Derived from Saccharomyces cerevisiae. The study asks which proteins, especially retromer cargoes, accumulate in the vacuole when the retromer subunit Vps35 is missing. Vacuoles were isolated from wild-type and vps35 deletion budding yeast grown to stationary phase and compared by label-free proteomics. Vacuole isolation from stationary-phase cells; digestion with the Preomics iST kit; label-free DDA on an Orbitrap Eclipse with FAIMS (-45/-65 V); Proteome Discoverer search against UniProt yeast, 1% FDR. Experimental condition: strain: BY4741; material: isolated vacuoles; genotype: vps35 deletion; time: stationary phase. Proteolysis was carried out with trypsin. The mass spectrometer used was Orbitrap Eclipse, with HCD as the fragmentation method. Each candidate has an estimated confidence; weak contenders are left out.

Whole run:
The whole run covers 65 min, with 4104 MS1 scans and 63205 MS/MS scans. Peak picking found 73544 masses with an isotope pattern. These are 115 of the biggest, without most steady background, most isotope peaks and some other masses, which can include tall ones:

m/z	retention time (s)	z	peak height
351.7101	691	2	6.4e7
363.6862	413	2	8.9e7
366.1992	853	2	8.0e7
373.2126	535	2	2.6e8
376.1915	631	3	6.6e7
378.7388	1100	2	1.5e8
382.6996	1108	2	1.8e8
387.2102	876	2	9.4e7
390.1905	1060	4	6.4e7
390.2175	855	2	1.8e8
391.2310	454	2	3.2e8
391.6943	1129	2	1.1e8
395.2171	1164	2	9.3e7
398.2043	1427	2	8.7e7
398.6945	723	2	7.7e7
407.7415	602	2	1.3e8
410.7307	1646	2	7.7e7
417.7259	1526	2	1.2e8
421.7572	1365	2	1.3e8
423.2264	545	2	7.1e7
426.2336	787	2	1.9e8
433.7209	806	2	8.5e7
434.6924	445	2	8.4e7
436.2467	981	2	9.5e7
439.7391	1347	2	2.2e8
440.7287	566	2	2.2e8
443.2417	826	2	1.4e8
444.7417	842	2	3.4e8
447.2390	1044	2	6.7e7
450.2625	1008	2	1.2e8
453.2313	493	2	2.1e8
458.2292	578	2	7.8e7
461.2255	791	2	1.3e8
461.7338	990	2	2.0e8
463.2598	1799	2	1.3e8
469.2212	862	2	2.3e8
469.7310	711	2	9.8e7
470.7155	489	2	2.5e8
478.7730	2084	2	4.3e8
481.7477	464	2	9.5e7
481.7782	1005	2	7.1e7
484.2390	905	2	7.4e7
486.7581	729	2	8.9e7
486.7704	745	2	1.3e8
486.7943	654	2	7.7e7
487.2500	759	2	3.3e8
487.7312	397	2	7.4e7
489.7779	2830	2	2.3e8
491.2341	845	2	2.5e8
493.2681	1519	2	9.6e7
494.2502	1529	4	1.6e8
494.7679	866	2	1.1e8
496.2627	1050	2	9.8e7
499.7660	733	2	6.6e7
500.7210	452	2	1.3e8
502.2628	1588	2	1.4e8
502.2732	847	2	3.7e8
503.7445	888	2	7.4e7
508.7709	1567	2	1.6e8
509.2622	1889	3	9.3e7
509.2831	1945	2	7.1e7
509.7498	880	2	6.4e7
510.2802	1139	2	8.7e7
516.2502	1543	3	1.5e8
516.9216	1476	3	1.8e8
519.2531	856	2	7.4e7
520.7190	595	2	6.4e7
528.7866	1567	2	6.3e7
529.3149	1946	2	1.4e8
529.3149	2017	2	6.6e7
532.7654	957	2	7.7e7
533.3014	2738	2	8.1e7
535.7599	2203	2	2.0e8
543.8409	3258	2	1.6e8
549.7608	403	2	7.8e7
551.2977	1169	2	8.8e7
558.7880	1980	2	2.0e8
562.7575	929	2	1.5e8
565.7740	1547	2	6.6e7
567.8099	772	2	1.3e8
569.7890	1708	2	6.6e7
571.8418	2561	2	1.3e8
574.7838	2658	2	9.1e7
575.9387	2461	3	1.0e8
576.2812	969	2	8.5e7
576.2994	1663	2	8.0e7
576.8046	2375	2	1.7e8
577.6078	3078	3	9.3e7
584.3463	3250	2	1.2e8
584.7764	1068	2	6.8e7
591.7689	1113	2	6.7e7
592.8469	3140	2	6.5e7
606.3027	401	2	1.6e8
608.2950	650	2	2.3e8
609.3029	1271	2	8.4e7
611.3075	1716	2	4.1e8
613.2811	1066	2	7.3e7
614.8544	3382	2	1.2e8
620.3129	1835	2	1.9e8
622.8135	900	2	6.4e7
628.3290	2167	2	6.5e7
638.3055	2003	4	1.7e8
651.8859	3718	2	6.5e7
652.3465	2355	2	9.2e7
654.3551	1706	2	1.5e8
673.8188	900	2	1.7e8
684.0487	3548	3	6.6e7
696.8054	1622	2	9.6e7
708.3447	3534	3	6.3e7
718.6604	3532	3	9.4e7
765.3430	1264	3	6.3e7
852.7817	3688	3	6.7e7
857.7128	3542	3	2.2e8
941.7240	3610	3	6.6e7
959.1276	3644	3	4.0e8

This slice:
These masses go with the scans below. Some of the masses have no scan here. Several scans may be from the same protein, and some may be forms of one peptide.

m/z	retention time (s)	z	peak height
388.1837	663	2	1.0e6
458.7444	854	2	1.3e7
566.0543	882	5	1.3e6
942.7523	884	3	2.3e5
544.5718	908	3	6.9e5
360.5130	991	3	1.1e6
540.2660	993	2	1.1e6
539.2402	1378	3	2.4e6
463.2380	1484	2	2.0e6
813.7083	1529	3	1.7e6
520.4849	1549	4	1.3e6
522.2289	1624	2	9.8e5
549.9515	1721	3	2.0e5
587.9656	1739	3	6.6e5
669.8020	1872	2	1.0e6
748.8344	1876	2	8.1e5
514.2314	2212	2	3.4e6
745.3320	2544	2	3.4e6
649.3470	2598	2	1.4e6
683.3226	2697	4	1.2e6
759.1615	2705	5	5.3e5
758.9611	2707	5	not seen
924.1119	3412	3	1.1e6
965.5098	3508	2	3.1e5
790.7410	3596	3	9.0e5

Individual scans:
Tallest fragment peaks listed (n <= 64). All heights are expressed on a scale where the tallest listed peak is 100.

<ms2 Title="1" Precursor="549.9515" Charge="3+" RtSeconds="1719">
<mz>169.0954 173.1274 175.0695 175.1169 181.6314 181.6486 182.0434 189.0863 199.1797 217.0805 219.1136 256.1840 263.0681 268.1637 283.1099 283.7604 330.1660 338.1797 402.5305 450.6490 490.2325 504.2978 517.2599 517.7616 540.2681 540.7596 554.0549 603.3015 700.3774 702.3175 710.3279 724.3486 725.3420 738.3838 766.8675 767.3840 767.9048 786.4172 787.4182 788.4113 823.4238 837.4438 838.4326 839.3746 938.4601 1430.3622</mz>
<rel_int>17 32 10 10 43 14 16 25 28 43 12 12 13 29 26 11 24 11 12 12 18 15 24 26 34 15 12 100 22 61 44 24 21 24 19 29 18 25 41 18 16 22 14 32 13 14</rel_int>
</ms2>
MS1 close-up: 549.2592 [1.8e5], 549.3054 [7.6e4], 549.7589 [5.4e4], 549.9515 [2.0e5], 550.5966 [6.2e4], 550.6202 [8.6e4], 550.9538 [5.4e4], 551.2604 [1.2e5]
Peak identities: [(603.3015, "y11(2+)"), (702.3175, "y6"), (217.0805, "b2"), (839.3746, "y7"), (268.1637, "PAV internal"), (189.0863, "a2"), (330.1660, "b3"), (490.2325, "y4"), (938.4601, "y8"), (175.1169, "y1")]
Candidate peptides:
  SEIIPAVVHPDSNNR | 0.99
Protein: Vacuolar cation-transporting ATPase YPK9 (YPK9, Q12697)

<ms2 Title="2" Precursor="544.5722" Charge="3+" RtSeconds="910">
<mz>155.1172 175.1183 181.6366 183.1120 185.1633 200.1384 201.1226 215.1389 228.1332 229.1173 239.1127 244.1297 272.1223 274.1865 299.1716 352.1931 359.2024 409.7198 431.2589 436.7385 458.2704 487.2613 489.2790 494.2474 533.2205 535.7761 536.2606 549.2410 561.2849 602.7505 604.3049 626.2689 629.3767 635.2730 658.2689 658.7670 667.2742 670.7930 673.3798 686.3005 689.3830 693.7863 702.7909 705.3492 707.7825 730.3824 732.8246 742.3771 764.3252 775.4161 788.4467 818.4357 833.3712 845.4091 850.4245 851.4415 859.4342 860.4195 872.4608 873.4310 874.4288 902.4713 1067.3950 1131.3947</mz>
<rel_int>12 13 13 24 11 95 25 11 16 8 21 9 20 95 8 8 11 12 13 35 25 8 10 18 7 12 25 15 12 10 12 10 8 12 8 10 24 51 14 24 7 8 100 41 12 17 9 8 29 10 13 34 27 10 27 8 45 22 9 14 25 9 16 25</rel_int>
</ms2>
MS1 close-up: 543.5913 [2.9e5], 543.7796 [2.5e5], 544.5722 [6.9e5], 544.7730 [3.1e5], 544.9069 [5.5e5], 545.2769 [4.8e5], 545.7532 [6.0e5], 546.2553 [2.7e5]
Peak identities: [(702.7909, "y11(2+)"), (200.1384, "a2"), (274.1865, "y2"), (670.7930, "y11-CH4SO(2+)"), (833.3712, "y6"), (667.2742, "y10(2+)"), (686.3005, "y5"), (228.1332, "b2"), (549.2410, "y4"), (175.1183, "y1"), (635.2730, "y10-CH4SO(2+)"), (658.7670, "y10-H2O(2+)+i"), (602.7505, "y9(2+)"), (693.7863, "y11-H2O(2+)"), (658.2689, "y10-H2O(2+)"), (299.1716, "b3")]
Candidate peptides:
  NLAEM[Oxidation]SHFHC[Carbamidomethyl]DVR | 0.99
Protein: Vacuolar cation-transporting ATPase YPK9 (YPK9, Q12697)

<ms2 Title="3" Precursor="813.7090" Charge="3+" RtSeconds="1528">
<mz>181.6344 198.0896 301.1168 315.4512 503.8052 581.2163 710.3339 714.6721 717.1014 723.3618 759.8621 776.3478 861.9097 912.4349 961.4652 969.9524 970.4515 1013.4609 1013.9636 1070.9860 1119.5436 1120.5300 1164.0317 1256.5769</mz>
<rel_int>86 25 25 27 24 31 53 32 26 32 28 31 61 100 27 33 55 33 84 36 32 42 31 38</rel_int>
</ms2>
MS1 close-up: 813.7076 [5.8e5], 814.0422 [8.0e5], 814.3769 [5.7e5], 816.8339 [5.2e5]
Peak identities: [(912.4349, "y17(2+)"), (861.9097, "y16(2+)"), (970.4515, "y18(2+)+i"), (710.3339, "y13(2+)"), (1256.5769, "y12"), (1013.4609, "y19(2+)"), (969.9524, "y18(2+)"), (1119.5436, "y11"), (723.3618, "y7"), (759.8621, "y14(2+)"), (961.4652, "y9")]
Candidate peptides:
  LGENSDTGFVYHSATHSSSSLSR | 0.90
Protein: Vacuolar cation-transporting ATPase YPK9 (YPK9, Q12697)

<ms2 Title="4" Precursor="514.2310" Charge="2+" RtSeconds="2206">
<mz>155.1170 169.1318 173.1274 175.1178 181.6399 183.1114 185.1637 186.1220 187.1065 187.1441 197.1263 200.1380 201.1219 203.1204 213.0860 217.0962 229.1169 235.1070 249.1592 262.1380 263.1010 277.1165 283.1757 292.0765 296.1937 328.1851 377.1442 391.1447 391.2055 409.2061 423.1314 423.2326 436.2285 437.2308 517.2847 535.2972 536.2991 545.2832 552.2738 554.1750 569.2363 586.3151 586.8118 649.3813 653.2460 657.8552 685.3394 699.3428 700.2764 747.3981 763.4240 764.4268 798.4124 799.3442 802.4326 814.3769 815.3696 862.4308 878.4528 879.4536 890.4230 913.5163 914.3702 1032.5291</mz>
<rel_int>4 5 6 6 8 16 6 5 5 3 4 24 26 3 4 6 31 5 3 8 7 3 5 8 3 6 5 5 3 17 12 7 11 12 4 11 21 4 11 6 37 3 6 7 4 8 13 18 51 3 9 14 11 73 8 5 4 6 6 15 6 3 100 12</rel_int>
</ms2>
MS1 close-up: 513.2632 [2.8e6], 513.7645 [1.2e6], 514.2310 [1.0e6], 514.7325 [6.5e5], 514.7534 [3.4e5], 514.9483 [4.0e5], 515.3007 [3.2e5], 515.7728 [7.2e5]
Peak identities: [(914.3702, "y7"), (799.3442, "y6"), (700.2764, "y5"), (569.2363, "y4"), (229.1169, "b2"), (201.1219, "a2"), (409.2061, "y3"), (423.1314, "C[Carbamidomethyl]FD internal"), (262.1380, "y2"), (292.0765, "MC[Carbamidomethyl] internal"), (263.1010, "FD internal"), (554.1750, "MC[Carbamidomethyl]FD internal"), (328.1851, "b3"), (391.1447, "VMC[Carbamidomethyl] internal"), (235.1070, "FD-CO internal")]
Candidate peptides:
  IDVMC[Carbamidomethyl]FDK | 0.99
Protein: Vacuolar cation-transporting ATPase YPK9 (YPK9, Q12697)

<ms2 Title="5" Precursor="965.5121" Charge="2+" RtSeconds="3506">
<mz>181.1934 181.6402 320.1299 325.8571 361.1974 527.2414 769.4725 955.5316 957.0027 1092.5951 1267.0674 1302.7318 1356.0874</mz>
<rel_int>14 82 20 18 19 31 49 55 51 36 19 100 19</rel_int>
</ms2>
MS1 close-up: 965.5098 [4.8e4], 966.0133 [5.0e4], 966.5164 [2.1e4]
Peak identities: [(1302.7318, "y11"), (955.5316, "y8"), (957.0027, "p-NH3(2+)"), (769.4725, "y6"), (1092.5951, "y9"), (527.2414, "b5"), (361.1974, "y2")]
Candidate peptides:
  PSINDTPLHGEPVIVWR | 0.90
Protein: Vacuolar cation-transporting ATPase YPK9 (YPK9, Q12697)

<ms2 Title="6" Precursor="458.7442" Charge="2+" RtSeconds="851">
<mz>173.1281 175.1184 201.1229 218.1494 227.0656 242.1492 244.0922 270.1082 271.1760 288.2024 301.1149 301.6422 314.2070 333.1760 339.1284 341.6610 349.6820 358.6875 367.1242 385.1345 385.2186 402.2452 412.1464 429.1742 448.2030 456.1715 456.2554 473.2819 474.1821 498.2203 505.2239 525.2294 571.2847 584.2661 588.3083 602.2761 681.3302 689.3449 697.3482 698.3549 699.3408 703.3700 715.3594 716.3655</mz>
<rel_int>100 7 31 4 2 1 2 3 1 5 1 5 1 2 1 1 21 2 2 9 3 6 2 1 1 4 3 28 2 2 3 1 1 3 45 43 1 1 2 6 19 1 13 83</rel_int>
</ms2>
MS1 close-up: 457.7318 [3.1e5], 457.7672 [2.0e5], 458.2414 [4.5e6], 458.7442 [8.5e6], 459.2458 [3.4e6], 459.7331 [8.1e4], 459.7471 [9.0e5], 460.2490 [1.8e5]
Peak identities: [(173.1281, "a2"), (716.3655, "y6"), (588.3083, "y5"), (201.1229, "b2"), (473.2819, "y4"), (349.6820, "y6-H2O(2+)"), (699.3408, "y6-NH3"), (175.1184, "y1"), (402.2452, "y3"), (698.3549, "y6-H2O"), (288.2024, "y2"), (385.2186, "y3-NH3"), (456.2554, "y4-NH3"), (244.0922, "QD internal"), (358.6875, "y6(2+)"), (498.2203, "b5-NH3"), (242.1492, "LQ internal"), (271.1760, "y2-NH3"), (571.2847, "y5-NH3"), (429.1742, "QDAN internal"), (301.1149, "DAN internal")]
Candidate peptides:
  SLQDANIR | 0.99
Protein: Vacuolar cation-transporting ATPase YPK9 (YPK9, Q12697)

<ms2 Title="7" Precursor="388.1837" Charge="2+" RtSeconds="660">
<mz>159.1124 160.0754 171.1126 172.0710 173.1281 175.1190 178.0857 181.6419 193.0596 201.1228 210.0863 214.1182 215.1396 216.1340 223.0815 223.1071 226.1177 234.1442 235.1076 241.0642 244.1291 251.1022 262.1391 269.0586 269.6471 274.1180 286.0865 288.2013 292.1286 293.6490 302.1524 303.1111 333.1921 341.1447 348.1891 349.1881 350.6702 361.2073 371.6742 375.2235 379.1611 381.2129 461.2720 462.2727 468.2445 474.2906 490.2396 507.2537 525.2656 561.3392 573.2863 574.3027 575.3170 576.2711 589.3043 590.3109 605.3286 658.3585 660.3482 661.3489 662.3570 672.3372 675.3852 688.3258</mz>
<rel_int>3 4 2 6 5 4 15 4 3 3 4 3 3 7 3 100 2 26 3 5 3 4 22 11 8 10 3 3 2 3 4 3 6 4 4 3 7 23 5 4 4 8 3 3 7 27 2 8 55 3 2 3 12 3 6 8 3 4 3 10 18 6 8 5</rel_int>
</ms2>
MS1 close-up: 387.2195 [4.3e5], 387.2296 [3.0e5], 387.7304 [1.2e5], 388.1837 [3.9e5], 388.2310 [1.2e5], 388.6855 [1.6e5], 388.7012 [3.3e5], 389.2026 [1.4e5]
Peak identities: [(223.1071, "a2"), (525.2656, "y5"), (234.1442, "y2"), (274.1180, "GSF-H2O internal"), (507.2537, "y5-H2O"), (381.2129, "y3"), (468.2445, "y4"), (216.1340, "y2-H2O"), (688.3258, "y6"), (379.1611, "GSFS internal"), (251.1022, "b2"), (292.1286, "GSF internal")]
Candidate peptides:
  SYGSFSK | 0.99
Protein: Vacuolar cation-transporting ATPase YPK9 (YPK9, Q12697)
Probably co-isolated: NGMIVDK [z=2] - b2 172.0710, y2 262.1391, b3 303.1111, y3 361.2073, y4 474.2906, y5 605.3286, y6 662.3570

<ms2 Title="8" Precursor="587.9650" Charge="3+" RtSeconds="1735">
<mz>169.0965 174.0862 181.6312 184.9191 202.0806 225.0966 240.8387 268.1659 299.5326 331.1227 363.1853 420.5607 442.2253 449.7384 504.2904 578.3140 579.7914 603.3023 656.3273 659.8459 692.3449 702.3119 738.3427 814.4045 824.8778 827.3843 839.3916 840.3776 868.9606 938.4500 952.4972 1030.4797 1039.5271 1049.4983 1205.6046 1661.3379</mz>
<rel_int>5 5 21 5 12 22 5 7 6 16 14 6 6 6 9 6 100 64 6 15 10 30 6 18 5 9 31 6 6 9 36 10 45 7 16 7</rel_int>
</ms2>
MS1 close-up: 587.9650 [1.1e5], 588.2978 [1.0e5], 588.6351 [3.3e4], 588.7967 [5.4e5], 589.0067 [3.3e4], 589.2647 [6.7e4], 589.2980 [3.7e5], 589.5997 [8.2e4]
Against scan 1, the neutral mass is about 114.04 Da heavier. The peaks in common include that scan's y6, y7, y8 and y11(2+). Shifted by that mass: scan 1's b2 to 331.1227 (b3 here).
Peak identities: [(603.3023, "y11(2+)"), (839.3916, "y7"), (702.3119, "y6"), (331.1227, "b3"), (1205.6046, "y11"), (659.8459, "y12(2+)"), (202.0806, "b2"), (504.2904, "PAVVH internal"), (938.4500, "y8"), (268.1659, "PAV internal"), (174.0862, "a2")]
Candidate peptides:
  NSEIIPAVVHPDSNNR | 0.90
Protein: Vacuolar cation-transporting ATPase YPK9 (YPK9, Q12697)

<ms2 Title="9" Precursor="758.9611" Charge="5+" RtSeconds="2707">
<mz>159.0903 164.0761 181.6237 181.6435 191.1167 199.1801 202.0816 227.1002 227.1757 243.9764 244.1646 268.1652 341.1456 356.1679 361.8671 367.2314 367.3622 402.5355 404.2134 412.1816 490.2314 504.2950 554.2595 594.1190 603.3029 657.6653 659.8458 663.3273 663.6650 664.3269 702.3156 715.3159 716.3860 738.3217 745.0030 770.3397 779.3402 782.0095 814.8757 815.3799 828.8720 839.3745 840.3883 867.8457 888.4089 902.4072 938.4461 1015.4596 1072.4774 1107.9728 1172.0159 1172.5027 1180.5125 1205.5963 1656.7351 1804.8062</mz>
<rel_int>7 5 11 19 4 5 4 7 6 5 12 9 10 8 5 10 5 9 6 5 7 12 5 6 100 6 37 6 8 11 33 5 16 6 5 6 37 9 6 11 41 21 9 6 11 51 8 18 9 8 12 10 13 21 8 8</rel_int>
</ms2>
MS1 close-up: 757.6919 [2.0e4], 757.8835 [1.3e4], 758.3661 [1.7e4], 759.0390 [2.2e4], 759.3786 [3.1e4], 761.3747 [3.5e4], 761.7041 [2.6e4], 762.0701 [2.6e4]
Relative to scan 8, this peptide measures about 2028.90 Da heavier. Shared peaks include scan 8's y6, y7, y8, y11, y11(2+) and y12(2+).
Peak identities: [(603.3029, "y11(2+)"), (902.4072, "b15(2+)"), (828.8720, "b14(2+)"), (659.8458, "y12(2+)"), (779.3402, "b13(2+)"), (702.3156, "y6"), (839.3745, "y7"), (1205.5963, "y11"), (1015.4596, "b17(2+)"), (716.3860, "y13(2+)"), (1180.5125, "b20(2+)"), (1172.0159, "b20-NH3(2+)"), (504.2950, "PAVVH internal"), (367.2314, "PAVV internal"), (341.1456, "PEN internal"), (402.5355, "y11(3+)"), (268.1652, "PAV internal"), (1072.4774, "b18(2+)"), (356.1679, "b3"), (663.6650, "y18(3+)+i"), (938.4461, "y8"), (1656.7351, "b14"), (490.2314, "y4"), (227.1002, "PE internal"), (663.3273, "y18(3+)"), (227.1757, "II internal"), (770.3397, "b13-H2O(2+)"), (199.1801, "II-CO internal"), (715.3159, "b18(3+)"), (202.0816, "NS internal"), (191.1167, "a2")]
Candidate peptides:
  AFHSLYEGRHEDDVFPENSEIIPAVVHPDSNNR | 0.90
Protein: Vacuolar cation-transporting ATPase YPK9 (YPK9, Q12697)

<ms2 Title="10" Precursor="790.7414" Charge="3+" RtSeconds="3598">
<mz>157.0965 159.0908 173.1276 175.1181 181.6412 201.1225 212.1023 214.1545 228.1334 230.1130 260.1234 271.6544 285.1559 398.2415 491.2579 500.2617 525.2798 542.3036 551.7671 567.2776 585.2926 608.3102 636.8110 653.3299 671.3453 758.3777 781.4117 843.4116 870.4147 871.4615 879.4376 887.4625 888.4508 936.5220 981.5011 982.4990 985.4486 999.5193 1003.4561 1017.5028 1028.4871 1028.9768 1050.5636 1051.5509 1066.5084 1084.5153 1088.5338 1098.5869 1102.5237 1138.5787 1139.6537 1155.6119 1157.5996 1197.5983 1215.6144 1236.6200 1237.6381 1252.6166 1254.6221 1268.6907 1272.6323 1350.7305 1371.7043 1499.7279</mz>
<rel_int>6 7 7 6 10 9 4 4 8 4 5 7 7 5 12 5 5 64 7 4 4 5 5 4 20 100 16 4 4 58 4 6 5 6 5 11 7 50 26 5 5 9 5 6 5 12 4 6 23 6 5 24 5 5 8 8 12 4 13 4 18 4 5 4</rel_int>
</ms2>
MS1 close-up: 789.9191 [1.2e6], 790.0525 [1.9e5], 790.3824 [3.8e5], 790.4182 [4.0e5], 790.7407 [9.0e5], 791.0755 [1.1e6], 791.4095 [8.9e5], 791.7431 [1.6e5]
Peak identities: [(758.3777, "y7"), (542.3036, "y5"), (871.4615, "y8"), (999.5193, "y9"), (1003.4561, "b10"), (1155.6119, "y11"), (1102.5237, "b11"), (671.3453, "y6"), (1272.6323, "b13"), (1254.6221, "b13-H2O"), (491.2579, "y9-H2O(2+)"), (1084.5153, "b11-H2O"), (982.4990, "y9-NH3"), (201.1225, "IS internal"), (1215.6144, "b12"), (228.1334, "VQ internal"), (985.4486, "b10-H2O"), (173.1276, "IS-CO internal"), (285.1559, "GVQ internal"), (271.6544, "y5(2+)"), (175.1181, "y1"), (1138.5787, "y11-NH3"), (157.0965, "GV internal"), (1098.5869, "y10"), (525.2798, "y5-NH3"), (260.1234, "b3"), (981.5011, "y9-H2O"), (1371.7043, "b14"), (398.2415, "LGVQ internal"), (1197.5983, "b12-H2O"), (500.2617, "y9(2+)"), (653.3299, "y6-H2O"), (1268.6907, "y12"), (870.4147, "b9-H2O"), (1350.7305, "y13-NH3"), (585.2926, "b6-H2O"), (212.1023, "PN internal")]
Candidate peptides:
  TGTLTEDGLDVLGVQISEPNGVR | 0.99
Protein: Vacuolar cation-transporting ATPase YPK9 (YPK9, Q12697)

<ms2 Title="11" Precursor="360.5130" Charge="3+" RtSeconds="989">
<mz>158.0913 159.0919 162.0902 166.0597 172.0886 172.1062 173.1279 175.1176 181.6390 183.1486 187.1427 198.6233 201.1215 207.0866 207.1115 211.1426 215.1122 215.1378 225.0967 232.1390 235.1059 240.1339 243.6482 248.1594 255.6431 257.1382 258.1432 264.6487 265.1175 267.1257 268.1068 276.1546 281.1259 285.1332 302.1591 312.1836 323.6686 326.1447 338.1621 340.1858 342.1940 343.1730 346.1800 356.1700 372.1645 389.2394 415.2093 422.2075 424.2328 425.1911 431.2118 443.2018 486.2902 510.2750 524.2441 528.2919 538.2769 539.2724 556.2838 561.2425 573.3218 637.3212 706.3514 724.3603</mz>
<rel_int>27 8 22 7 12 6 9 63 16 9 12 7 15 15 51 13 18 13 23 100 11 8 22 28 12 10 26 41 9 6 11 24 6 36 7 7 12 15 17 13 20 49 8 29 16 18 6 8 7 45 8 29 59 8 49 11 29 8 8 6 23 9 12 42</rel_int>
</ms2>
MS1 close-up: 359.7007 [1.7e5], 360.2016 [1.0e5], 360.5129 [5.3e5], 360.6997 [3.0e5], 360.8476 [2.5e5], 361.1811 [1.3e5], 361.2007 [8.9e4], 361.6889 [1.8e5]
Peak identities: [(232.1390, "y2"), (175.1176, "y1"), (343.1730, "y3-H2O"), (524.2441, "y4"), (425.1911, "b4-H2O"), (724.3603, "y6"), (285.1332, "FH internal"), (443.2018, "b4"), (356.1700, "b3"), (538.2769, "b5-H2O"), (158.0913, "y1-NH3"), (225.0967, "HS internal"), (215.1122, "y2-NH3"), (338.1621, "b3-H2O"), (372.1645, "FHS internal"), (201.1215, "SL internal"), (207.0866, "HS-H2O internal"), (706.3514, "y6-H2O"), (172.0886, "y3-H2O(2+)"), (528.2919, "a5"), (257.1382, "FH-CO internal"), (173.1279, "SL-CO internal"), (637.3212, "y5"), (556.2838, "b5"), (431.2118, "y7(2+)"), (422.2075, "y7-H2O(2+)"), (415.2093, "a4")]
Candidate peptides:
  AFHSLYEGR | 0.99
Protein: Vacuolar cation-transporting ATPase YPK9 (YPK9, Q12697)

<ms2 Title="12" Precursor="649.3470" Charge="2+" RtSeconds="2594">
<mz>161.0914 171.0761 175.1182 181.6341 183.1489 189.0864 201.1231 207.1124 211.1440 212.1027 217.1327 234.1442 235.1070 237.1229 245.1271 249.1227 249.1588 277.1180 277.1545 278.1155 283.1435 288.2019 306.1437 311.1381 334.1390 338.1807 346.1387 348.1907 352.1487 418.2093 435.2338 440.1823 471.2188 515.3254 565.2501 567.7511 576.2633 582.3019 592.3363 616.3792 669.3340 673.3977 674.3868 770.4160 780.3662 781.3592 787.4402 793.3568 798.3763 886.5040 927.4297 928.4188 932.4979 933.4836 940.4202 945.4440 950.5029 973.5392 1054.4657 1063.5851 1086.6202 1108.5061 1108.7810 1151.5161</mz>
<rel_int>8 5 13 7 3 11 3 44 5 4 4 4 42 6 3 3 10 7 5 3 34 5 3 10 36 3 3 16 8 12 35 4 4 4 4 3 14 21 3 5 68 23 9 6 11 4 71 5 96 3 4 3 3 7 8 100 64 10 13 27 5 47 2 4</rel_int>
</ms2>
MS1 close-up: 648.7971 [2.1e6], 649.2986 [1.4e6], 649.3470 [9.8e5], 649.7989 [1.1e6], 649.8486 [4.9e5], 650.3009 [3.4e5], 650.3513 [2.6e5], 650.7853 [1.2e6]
Peak identities: [(787.4402, "y7"), (950.5029, "y8"), (207.1124, "a2"), (235.1070, "b2"), (1063.5851, "y9"), (673.3977, "y6"), (348.1907, "b3"), (175.1182, "y1"), (933.4836, "y8-NH3"), (770.4160, "y7-NH3"), (288.2019, "y2"), (616.3792, "y5"), (515.3254, "y4"), (932.4979, "y8-H2O")]
Candidate peptides:
  SFLYNGTNIIR | 0.99
Protein: Vacuolar cation-transporting ATPase YPK9 (YPK9, Q12697)

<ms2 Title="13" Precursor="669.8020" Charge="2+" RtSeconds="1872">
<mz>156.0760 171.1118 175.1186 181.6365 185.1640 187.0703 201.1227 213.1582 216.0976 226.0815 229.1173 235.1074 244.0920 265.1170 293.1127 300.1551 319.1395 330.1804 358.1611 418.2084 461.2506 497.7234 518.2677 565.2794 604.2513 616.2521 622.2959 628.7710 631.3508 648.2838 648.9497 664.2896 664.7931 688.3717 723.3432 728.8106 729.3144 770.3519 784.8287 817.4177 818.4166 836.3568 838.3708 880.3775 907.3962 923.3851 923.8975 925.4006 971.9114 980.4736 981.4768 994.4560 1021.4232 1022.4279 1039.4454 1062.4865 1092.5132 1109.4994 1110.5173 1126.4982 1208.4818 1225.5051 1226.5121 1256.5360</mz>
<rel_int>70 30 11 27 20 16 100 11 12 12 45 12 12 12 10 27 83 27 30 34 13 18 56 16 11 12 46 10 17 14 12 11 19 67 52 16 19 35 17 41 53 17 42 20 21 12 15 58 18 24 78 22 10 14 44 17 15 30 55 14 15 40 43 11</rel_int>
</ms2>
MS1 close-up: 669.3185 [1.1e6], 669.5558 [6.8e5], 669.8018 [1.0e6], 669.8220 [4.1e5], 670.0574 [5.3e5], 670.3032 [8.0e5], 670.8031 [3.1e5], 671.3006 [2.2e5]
Peak identities: [(319.1395, "y2"), (156.0760, "y1"), (925.4006, "y8"), (723.3432, "y6"), (622.2959, "y5"), (1039.4454, "y9"), (1226.5121, "y11+i"), (838.3708, "y7"), (1225.5051, "y11"), (418.2084, "y3"), (171.1118, "b2"), (300.1551, "b3"), (907.3962, "y8-H2O"), (565.2794, "y4"), (1208.4818, "y11-NH3"), (1022.4279, "y9-NH3"), (616.2521, "b6"), (604.2513, "y11-H2O(2+)"), (1021.4232, "y9-H2O")]
Candidate peptides:
  LGENSDTGFVYH | 0.99
Protein: Vacuolar cation-transporting ATPase YPK9 (YPK9, Q12697)

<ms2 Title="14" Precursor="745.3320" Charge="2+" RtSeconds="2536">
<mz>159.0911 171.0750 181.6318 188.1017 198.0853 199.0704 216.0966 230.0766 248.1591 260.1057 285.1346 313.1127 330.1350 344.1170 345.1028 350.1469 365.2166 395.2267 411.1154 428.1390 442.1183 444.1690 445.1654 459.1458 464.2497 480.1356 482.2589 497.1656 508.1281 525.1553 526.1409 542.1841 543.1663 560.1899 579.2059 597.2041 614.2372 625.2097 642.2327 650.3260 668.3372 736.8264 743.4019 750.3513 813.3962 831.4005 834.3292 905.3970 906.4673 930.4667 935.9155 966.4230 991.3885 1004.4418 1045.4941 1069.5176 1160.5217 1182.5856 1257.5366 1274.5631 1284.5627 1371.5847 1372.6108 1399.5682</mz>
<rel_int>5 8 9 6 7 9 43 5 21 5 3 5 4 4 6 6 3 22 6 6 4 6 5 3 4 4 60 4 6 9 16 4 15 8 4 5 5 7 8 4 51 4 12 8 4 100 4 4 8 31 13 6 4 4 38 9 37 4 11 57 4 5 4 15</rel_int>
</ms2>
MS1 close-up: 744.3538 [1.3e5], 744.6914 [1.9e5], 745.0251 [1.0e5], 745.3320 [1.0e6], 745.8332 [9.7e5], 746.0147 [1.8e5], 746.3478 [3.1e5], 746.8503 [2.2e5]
Peak identities: [(831.4005, "y6"), (482.2589, "y4"), (1274.5631, "y10"), (668.3372, "y5"), (216.0966, "b2"), (1045.4941, "y8"), (1160.5217, "y9"), (930.4667, "y7"), (395.2267, "y3"), (248.1591, "y2"), (543.1663, "b5-NH3"), (1257.5366, "y10-NH3"), (199.0704, "b2-NH3"), (560.1899, "b5"), (642.2327, "b6-NH3"), (198.0853, "b2-H2O"), (444.1690, "NDDV internal"), (345.1028, "NDD internal"), (350.1469, "YW internal"), (188.1017, "a2"), (428.1390, "b4-NH3"), (230.0766, "ND internal"), (313.1127, "b3-NH3"), (159.0911, "immonium W"), (1371.5847, "y11-NH3"), (445.1654, "b4"), (344.1170, "NND internal"), (330.1350, "b3"), (464.2497, "y4-H2O"), (542.1841, "b5-H2O"), (650.3260, "y5-H2O"), (813.3962, "y6-H2O"), (459.1458, "NNDD internal")]
Candidate peptides:
  TNNDDVYWSFTK | 0.99
Protein: Vacuolar cation-transporting ATPase YPK9 (YPK9, Q12697)

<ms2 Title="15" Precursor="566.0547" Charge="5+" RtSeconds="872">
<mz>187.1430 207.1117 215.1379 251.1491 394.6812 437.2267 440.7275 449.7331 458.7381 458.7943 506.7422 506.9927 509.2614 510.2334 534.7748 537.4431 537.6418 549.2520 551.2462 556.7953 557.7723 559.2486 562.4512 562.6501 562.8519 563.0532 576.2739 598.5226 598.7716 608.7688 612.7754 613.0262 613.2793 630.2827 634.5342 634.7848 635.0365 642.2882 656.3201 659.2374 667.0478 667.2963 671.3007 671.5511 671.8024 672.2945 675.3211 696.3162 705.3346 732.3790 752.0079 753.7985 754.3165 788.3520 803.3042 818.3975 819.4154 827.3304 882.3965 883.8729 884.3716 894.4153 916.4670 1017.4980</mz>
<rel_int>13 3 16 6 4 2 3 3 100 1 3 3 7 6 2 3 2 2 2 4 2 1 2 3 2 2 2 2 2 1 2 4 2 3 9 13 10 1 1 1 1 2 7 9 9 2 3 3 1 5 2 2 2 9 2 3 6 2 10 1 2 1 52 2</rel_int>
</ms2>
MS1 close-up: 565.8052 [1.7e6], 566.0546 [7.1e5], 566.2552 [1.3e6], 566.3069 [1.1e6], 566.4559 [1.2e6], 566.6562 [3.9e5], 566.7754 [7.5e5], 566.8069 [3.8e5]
Peak identities: [(458.7381, "y7(2+)"), (916.4670, "y7"), (788.3520, "y6"), (394.6812, "y6(2+)"), (675.3211, "y16(3+)"), (207.1117, "y3(2+)"), (449.7331, "y7-H2O(2+)"), (696.3162, "y11-NH3(2+)"), (562.6501, "p-NH3(5+)"), (562.4512, "p-H2O(5+)"), (562.8519, "p-NH3(5+)+i"), (576.2739, "y4"), (752.0079, "y18(3+)"), (803.3042, "b8"), (563.0532, "p-NH3(5+)+2i"), (894.4153, "y14(2+)"), (559.2486, "y4-NH3")]
Candidate peptides:
  GSFSGHDDVHNQHSEYLKPDYHEK | 0.90
Protein: Vacuolar cation-transporting ATPase YPK9 (YPK9, Q12697)

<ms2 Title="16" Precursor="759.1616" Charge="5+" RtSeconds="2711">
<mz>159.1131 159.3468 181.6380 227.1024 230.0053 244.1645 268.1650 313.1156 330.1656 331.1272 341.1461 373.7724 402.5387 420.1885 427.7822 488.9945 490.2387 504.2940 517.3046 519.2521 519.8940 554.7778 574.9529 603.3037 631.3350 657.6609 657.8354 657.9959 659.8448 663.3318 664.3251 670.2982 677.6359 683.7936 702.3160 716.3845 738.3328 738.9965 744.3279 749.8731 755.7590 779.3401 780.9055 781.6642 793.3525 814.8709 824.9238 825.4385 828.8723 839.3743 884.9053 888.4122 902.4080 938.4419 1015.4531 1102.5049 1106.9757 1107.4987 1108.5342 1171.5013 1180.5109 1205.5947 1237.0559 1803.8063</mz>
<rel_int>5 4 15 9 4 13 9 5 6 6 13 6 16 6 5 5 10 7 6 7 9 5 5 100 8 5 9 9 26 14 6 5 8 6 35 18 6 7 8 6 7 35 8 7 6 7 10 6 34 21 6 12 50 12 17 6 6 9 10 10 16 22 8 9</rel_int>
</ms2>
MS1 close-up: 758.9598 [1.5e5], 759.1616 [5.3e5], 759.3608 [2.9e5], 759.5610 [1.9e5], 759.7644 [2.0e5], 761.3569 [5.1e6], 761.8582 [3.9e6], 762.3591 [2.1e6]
Peak identities: [(603.3037, "y11(2+)"), (902.4080, "b15(2+)"), (779.3401, "b13(2+)"), (702.3160, "y6"), (828.8723, "b14(2+)"), (659.8448, "y12(2+)"), (1205.5947, "y11"), (839.3743, "y7"), (716.3845, "y13(2+)"), (1015.4531, "b17(2+)"), (402.5387, "y11(3+)"), (1180.5109, "b20(2+)"), (663.3318, "y18(3+)"), (341.1461, "PEN internal"), (938.4419, "y8"), (1171.5013, "b20-H2O(2+)"), (490.2387, "y4"), (1803.8063, "b15"), (227.1024, "PE internal"), (519.8940, "b13(3+)"), (268.1650, "PAV internal"), (744.3279, "b19(3+)"), (780.9055, "y14(2+)"), (1237.0559, "b21(2+)"), (504.2940, "PAVVH internal"), (1106.9757, "b19-H2O(2+)"), (420.1885, "y7(2+)"), (331.1272, "ENS internal"), (330.1656, "SEI internal"), (313.1156, "ENS-H2O internal"), (554.7778, "y10(2+)"), (670.2982, "PENSEI internal")]
Candidate peptides:
  AFHSLYEGRHEDDVFPENSEIIPAVVHPDSNNR selected as M+1 | 0.90
Protein: Vacuolar cation-transporting ATPase YPK9 (YPK9, Q12697)

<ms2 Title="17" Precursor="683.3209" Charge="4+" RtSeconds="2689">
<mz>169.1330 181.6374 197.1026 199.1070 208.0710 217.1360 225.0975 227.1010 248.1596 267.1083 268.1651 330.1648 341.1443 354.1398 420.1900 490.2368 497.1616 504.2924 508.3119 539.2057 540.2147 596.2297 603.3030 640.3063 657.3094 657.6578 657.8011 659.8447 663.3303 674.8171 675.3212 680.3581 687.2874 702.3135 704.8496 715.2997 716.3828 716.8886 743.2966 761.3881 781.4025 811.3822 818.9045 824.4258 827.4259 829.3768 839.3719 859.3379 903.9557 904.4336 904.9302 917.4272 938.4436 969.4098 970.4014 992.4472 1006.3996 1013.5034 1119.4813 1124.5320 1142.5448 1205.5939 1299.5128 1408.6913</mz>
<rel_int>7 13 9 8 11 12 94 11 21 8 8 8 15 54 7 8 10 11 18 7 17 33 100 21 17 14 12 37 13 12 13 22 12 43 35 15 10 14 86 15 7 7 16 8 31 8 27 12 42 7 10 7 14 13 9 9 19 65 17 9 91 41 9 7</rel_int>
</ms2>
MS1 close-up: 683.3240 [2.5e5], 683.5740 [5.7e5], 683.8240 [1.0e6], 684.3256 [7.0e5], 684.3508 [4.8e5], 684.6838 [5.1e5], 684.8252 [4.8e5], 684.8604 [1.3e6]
Against scan 8, this peptide measures about 968.38 Da heavier. Shared peaks include scan 8's y6, y7, y8, y11, y11(2+) and y12(2+). Moved by the same mass: scan 8's b3 to 1299.5128 (b11 here).
Peak identities: [(603.3030, "y11(2+)"), (743.2966, "b6"), (354.1398, "a3"), (702.3135, "y6"), (1205.5939, "y11"), (659.8447, "y12(2+)"), (596.2297, "b5"), (839.3719, "y7"), (715.2997, "a6"), (341.1443, "PEN internal"), (938.4436, "y8"), (716.8886, "y13(2+)+i"), (663.3303, "y18(3+)"), (504.2924, "PAVVH internal"), (716.3828, "y13(2+)"), (497.1616, "b4"), (1299.5128, "b11"), (268.1651, "PAV internal"), (824.4258, "y15(2+)"), (267.1083, "b2"), (330.1648, "SEI internal"), (490.2368, "y4"), (420.1900, "y7(2+)")]
Candidate peptides:
  HEDDVFPENSEIIPAVVHPDSNNR | 0.99
Protein: Vacuolar cation-transporting ATPase YPK9 (YPK9, Q12697)
Probably co-isolated: SHEWFGDFITK [z=2] - b2 225.0975, y2 248.1596, y4 508.3119, b4 540.2147, y6 680.3581, b5 687.2874, y7 827.4259, b7 859.3379, b8 1006.3996, y8 1013.5034, b9 1119.4813, y9 1142.5448

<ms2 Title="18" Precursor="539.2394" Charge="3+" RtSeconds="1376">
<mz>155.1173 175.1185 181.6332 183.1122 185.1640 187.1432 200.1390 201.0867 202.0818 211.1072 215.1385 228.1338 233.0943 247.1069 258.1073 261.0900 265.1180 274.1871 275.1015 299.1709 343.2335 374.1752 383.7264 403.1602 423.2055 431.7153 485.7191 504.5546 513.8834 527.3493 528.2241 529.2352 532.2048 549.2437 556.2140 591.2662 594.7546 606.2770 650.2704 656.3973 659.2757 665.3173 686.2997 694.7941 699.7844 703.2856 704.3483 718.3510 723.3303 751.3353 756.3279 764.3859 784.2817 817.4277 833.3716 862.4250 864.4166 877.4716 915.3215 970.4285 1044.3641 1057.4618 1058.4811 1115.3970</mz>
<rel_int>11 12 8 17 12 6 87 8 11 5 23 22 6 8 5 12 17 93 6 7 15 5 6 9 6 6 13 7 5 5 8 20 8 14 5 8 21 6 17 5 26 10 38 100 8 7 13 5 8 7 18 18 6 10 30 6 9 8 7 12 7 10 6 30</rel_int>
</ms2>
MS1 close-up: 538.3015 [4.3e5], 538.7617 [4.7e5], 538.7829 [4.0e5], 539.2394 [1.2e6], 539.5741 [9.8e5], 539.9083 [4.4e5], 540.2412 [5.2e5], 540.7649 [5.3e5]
Compared with scan 2, the neutral mass is about 16.00 Da lighter. The peaks in common include that scan's b2, b3, y1, y2, y4, y5 and y6. Shifted by that mass, divided by the ion's charge: that scan's y9(2+) to 594.7546, y10(2+) to 659.2757, y11(2+) to 694.7941.
Peak identities: [(694.7941, "y11(2+)"), (274.1871, "y2"), (200.1390, "a2"), (686.2997, "y5"), (833.3716, "y6"), (659.2757, "y10(2+)"), (228.1338, "b2"), (594.7546, "y9(2+)"), (529.2352, "y8(2+)"), (650.2704, "y10-H2O(2+)"), (549.2437, "y4"), (485.7191, "y7(2+)"), (175.1185, "y1"), (970.4285, "y7"), (261.0900, "EM internal"), (1057.4618, "y8"), (201.0867, "AE internal"), (299.1709, "b3"), (751.3353, "y12(2+)"), (233.0943, "EM-CO internal"), (211.1072, "b2-NH3")]
Candidate peptides:
  NLAEMSHFHC[Carbamidomethyl]DVR | 0.99
Protein: Vacuolar cation-transporting ATPase YPK9 (YPK9, Q12697)

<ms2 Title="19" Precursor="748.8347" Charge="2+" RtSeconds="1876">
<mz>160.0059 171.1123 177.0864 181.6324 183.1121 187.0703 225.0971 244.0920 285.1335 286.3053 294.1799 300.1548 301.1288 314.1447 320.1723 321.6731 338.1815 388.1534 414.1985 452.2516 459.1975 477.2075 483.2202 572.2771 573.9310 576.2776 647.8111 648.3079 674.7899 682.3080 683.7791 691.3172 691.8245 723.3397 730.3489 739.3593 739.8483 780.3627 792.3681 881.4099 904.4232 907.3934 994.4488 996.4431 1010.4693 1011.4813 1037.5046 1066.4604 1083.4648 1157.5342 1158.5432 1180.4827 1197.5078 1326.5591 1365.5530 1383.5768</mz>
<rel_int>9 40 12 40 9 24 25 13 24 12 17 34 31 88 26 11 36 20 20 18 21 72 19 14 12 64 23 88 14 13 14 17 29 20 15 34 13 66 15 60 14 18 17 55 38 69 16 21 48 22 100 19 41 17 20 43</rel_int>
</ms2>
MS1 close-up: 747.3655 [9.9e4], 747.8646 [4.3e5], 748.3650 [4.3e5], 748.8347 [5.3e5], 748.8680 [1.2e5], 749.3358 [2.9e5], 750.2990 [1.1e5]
Relative to scan 13, the neutral mass is about 158.07 Da heavier. The peaks in common include that scan's b2 and b3. Moved by the same mass: scan 13's y1 to 314.1447 (y3 here), y2 to 477.2075 (y4 here), y3 to 576.2776 (y5 here), y4 to 723.3397 (y6 here), y5 to 780.3627 (y7 here).
Peak identities: [(314.1447, "y3"), (477.2075, "y4"), (780.3627, "y7"), (576.2776, "y5"), (881.4099, "y8"), (996.4431, "y9"), (1083.4648, "y10"), (1383.5768, "y13"), (1197.5078, "y11"), (171.1123, "b2"), (300.1548, "b3"), (301.1288, "YH internal"), (225.0971, "HS internal"), (187.0703, "GE internal"), (459.1975, "y4-H2O"), (1365.5530, "y13-H2O"), (414.1985, "b4"), (723.3397, "y6"), (1180.4827, "y11-NH3"), (483.2202, "b5-H2O"), (1326.5591, "y12"), (683.7791, "y13-NH3(2+)"), (244.0920, "EN internal"), (177.0864, "y2")]
Candidate peptides:
  LGENSDTGFVYHSA | 0.99
Protein: Vacuolar cation-transporting ATPase YPK9 (YPK9, Q12697)

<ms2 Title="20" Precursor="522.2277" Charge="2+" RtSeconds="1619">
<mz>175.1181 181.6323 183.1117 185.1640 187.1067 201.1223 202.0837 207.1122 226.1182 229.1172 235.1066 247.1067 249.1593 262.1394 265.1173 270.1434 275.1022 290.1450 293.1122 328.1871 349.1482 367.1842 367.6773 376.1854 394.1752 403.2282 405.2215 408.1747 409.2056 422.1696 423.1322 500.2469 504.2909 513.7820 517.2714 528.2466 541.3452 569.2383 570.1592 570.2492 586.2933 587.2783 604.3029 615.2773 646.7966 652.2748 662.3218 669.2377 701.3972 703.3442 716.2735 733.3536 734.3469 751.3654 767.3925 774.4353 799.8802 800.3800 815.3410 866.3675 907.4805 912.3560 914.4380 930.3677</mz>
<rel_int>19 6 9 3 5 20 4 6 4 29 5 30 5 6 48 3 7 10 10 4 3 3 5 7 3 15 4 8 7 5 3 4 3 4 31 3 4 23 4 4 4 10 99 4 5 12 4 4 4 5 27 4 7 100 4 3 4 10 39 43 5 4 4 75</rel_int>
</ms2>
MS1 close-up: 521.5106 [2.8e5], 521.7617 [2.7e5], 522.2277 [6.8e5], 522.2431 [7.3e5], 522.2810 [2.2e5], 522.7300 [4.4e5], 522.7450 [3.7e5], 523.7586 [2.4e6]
Relative to scan 4, this peptide measures about 15.99 Da heavier. Recurring here: that scan's b2, b3, y2, y3 and y4. Shifted by that mass: scan 4's y5 to 716.2735, y6 to 815.3410, y7 to 930.3677.
Peak identities: [(930.3677, "y7"), (866.3675, "y7-CH4SO"), (815.3410, "y6"), (229.1172, "b2"), (716.2735, "y5"), (569.2383, "y4"), (201.1223, "a2"), (652.2748, "y5-CH4SO"), (408.1747, "y6(2+)"), (409.2056, "y3"), (262.1394, "y2"), (328.1871, "b3"), (912.3560, "y7-H2O"), (423.1322, "C[Carbamidomethyl]FD internal")]
Candidate peptides:
  IDVM[Oxidation]C[Carbamidomethyl]FDK | 0.99
Protein: Vacuolar cation-transporting ATPase YPK9 (YPK9, Q12697)

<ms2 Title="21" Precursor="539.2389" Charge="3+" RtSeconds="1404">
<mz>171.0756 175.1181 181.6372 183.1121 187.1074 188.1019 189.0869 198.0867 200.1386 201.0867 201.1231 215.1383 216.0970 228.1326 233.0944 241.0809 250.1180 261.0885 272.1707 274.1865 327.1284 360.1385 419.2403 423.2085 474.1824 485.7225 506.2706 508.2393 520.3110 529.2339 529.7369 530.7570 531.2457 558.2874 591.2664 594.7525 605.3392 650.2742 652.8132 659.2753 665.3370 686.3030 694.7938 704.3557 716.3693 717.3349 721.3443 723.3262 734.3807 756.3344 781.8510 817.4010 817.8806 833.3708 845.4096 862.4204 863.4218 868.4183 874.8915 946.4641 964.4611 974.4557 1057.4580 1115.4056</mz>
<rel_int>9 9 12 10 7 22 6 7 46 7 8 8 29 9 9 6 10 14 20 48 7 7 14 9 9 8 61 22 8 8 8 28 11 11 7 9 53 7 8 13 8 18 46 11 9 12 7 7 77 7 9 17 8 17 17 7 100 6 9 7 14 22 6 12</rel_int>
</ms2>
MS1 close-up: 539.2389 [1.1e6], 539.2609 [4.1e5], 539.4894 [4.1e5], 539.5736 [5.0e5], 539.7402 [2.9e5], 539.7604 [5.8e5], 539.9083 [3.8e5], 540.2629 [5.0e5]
The same precursor as scan 18 and at about the same time. Recurring here: scan 18's y5, y6, y7(2+), y8, y8(2+), y9(2+), y10(2+) and y11(2+).
Peak identities: [(274.1865, "y2"), (694.7938, "y11(2+)"), (200.1386, "a2"), (686.3030, "y5"), (833.3708, "y6"), (659.2753, "y10(2+)"), (175.1181, "y1"), (594.7525, "y9(2+)"), (228.1326, "b2"), (529.7369, "y8(2+)+i"), (529.2339, "y8(2+)"), (485.7225, "y7(2+)"), (650.2742, "y10-H2O(2+)"), (1057.4580, "y8")]
Candidate peptides:
  NLAEMSHFHC[Carbamidomethyl]DVR | 0.99
Protein: Vacuolar cation-transporting ATPase YPK9 (YPK9, Q12697)

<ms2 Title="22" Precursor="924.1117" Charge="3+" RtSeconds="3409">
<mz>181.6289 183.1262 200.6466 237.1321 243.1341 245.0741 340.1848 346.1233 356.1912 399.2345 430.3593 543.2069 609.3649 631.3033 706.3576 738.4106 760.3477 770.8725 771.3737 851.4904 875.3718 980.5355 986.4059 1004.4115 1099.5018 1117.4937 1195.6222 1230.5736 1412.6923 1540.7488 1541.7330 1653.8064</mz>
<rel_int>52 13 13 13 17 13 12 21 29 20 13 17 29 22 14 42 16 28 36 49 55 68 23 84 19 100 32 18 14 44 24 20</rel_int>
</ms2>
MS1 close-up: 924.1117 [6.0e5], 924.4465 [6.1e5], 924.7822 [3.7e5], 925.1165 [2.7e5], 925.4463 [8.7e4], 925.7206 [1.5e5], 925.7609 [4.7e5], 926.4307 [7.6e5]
Peak identities: [(1117.4937, "y10"), (1004.4115, "y9"), (980.5355, "b8"), (875.3718, "y8"), (851.4904, "b7"), (1540.7488, "b13"), (738.4106, "b6"), (771.3737, "b13(2+)+i"), (1195.6222, "b10"), (356.1912, "y3"), (609.3649, "b5"), (770.8725, "b13(2+)"), (986.4059, "y9-H2O"), (631.3033, "y6"), (346.1233, "TDE internal"), (399.2345, "b3"), (1653.8064, "b14"), (1099.5018, "y10-H2O"), (1230.5736, "y11"), (243.1341, "IE internal"), (760.3477, "y7"), (706.3576, "b12(2+)"), (245.0741, "DE internal"), (340.1848, "PIE internal")]
Candidate peptides:
  ERIPIELESQTDEILEDESSTHSL | 0.99
Protein: Vacuolar cation-transporting ATPase YPK9 (YPK9, Q12697)

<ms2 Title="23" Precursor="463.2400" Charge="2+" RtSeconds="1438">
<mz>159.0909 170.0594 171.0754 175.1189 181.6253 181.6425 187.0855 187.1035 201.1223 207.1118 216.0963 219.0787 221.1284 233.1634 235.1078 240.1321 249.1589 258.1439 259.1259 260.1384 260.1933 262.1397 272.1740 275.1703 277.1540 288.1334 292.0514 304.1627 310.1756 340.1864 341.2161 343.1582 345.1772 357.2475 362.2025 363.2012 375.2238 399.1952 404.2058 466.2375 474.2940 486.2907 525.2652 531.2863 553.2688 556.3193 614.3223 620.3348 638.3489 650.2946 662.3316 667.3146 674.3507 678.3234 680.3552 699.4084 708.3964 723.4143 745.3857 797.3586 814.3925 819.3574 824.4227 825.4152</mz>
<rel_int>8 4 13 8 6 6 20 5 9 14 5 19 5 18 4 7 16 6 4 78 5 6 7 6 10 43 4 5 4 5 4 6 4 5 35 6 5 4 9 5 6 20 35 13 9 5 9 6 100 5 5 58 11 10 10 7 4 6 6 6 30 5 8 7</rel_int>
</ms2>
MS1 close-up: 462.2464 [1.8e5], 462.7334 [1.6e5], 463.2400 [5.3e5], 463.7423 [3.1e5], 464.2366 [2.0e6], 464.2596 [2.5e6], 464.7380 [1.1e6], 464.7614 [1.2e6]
Peak identities: [(638.3489, "y5"), (260.1384, "a2"), (288.1334, "b2"), (362.2025, "y3"), (525.2652, "y4"), (249.1589, "LY-CO internal"), (277.1540, "LY internal"), (404.2058, "y6-NH3(2+)"), (824.4227, "y6"), (159.0909, "immonium W"), (258.1439, "y2-NH3"), (275.1703, "y2"), (620.3348, "y5-H2O"), (216.0963, "SQ internal"), (345.1772, "y3-NH3")]
Candidate peptides:
  TWLYSQK | 0.99
Protein: Vacuolar cation-transporting ATPase YPK9 (YPK9, Q12697)

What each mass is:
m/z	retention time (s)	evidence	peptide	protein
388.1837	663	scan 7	SYGSFSK	YPK9
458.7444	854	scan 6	SLQDANIR	YPK9
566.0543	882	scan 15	GSFSGHDDVHNQHSEYLKPDYHEK	YPK9
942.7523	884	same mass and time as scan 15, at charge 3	GSFSGHDDVHNQHSEYLKPDYHEK	YPK9
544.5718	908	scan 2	NLAEM[Oxidation]SHFHC[Carbamidomethyl]DVR	YPK9
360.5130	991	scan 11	AFHSLYEGR	YPK9
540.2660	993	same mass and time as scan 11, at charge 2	AFHSLYEGR	YPK9
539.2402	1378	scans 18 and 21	NLAEMSHFHC[Carbamidomethyl]DVR	YPK9
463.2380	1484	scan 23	TWLYSQK	YPK9
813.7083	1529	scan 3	LGENSDTGFVYHSATHSSSSLSR	YPK9
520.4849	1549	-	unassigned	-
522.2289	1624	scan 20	IDVM[Oxidation]C[Carbamidomethyl]FDK	YPK9
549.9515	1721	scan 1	SEIIPAVVHPDSNNR	YPK9
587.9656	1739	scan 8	NSEIIPAVVHPDSNNR	YPK9
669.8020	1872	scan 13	LGENSDTGFVYH	YPK9
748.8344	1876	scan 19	LGENSDTGFVYHSA	YPK9
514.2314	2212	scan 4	IDVMC[Carbamidomethyl]FDK	YPK9
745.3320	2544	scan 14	TNNDDVYWSFTK	YPK9
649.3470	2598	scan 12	SFLYNGTNIIR	YPK9
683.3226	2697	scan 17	HEDDVFPENSEIIPAVVHPDSNNR	YPK9
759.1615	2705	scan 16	AFHSLYEGRHEDDVFPENSEIIPAVVHPDSNNR selected as M+1	YPK9
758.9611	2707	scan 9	AFHSLYEGRHEDDVFPENSEIIPAVVHPDSNNR	YPK9
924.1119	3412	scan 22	ERIPIELESQTDEILEDESSTHSL	YPK9
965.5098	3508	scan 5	PSINDTPLHGEPVIVWR	YPK9
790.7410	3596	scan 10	TGTLTEDGLDVLGVQISEPNGVR	YPK9

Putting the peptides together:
- Scans 1, 2, 3, 4, 5, 6, 7, 8, 9, 10, 11, 12, 13, 14, 15, 16, 17, 18, 19, 20, 21, 22 and 23: 19 peptides of Vacuolar cation-transporting ATPase YPK9 (YPK9, Q12697). These scans cover residues 181-187, 199-221, 226-249, 264-287, 542-554, 639-649, 775-805, 881-913, 947-958, 1003-1009, 1041-1048 and 1078-1094 of its 1472 residues.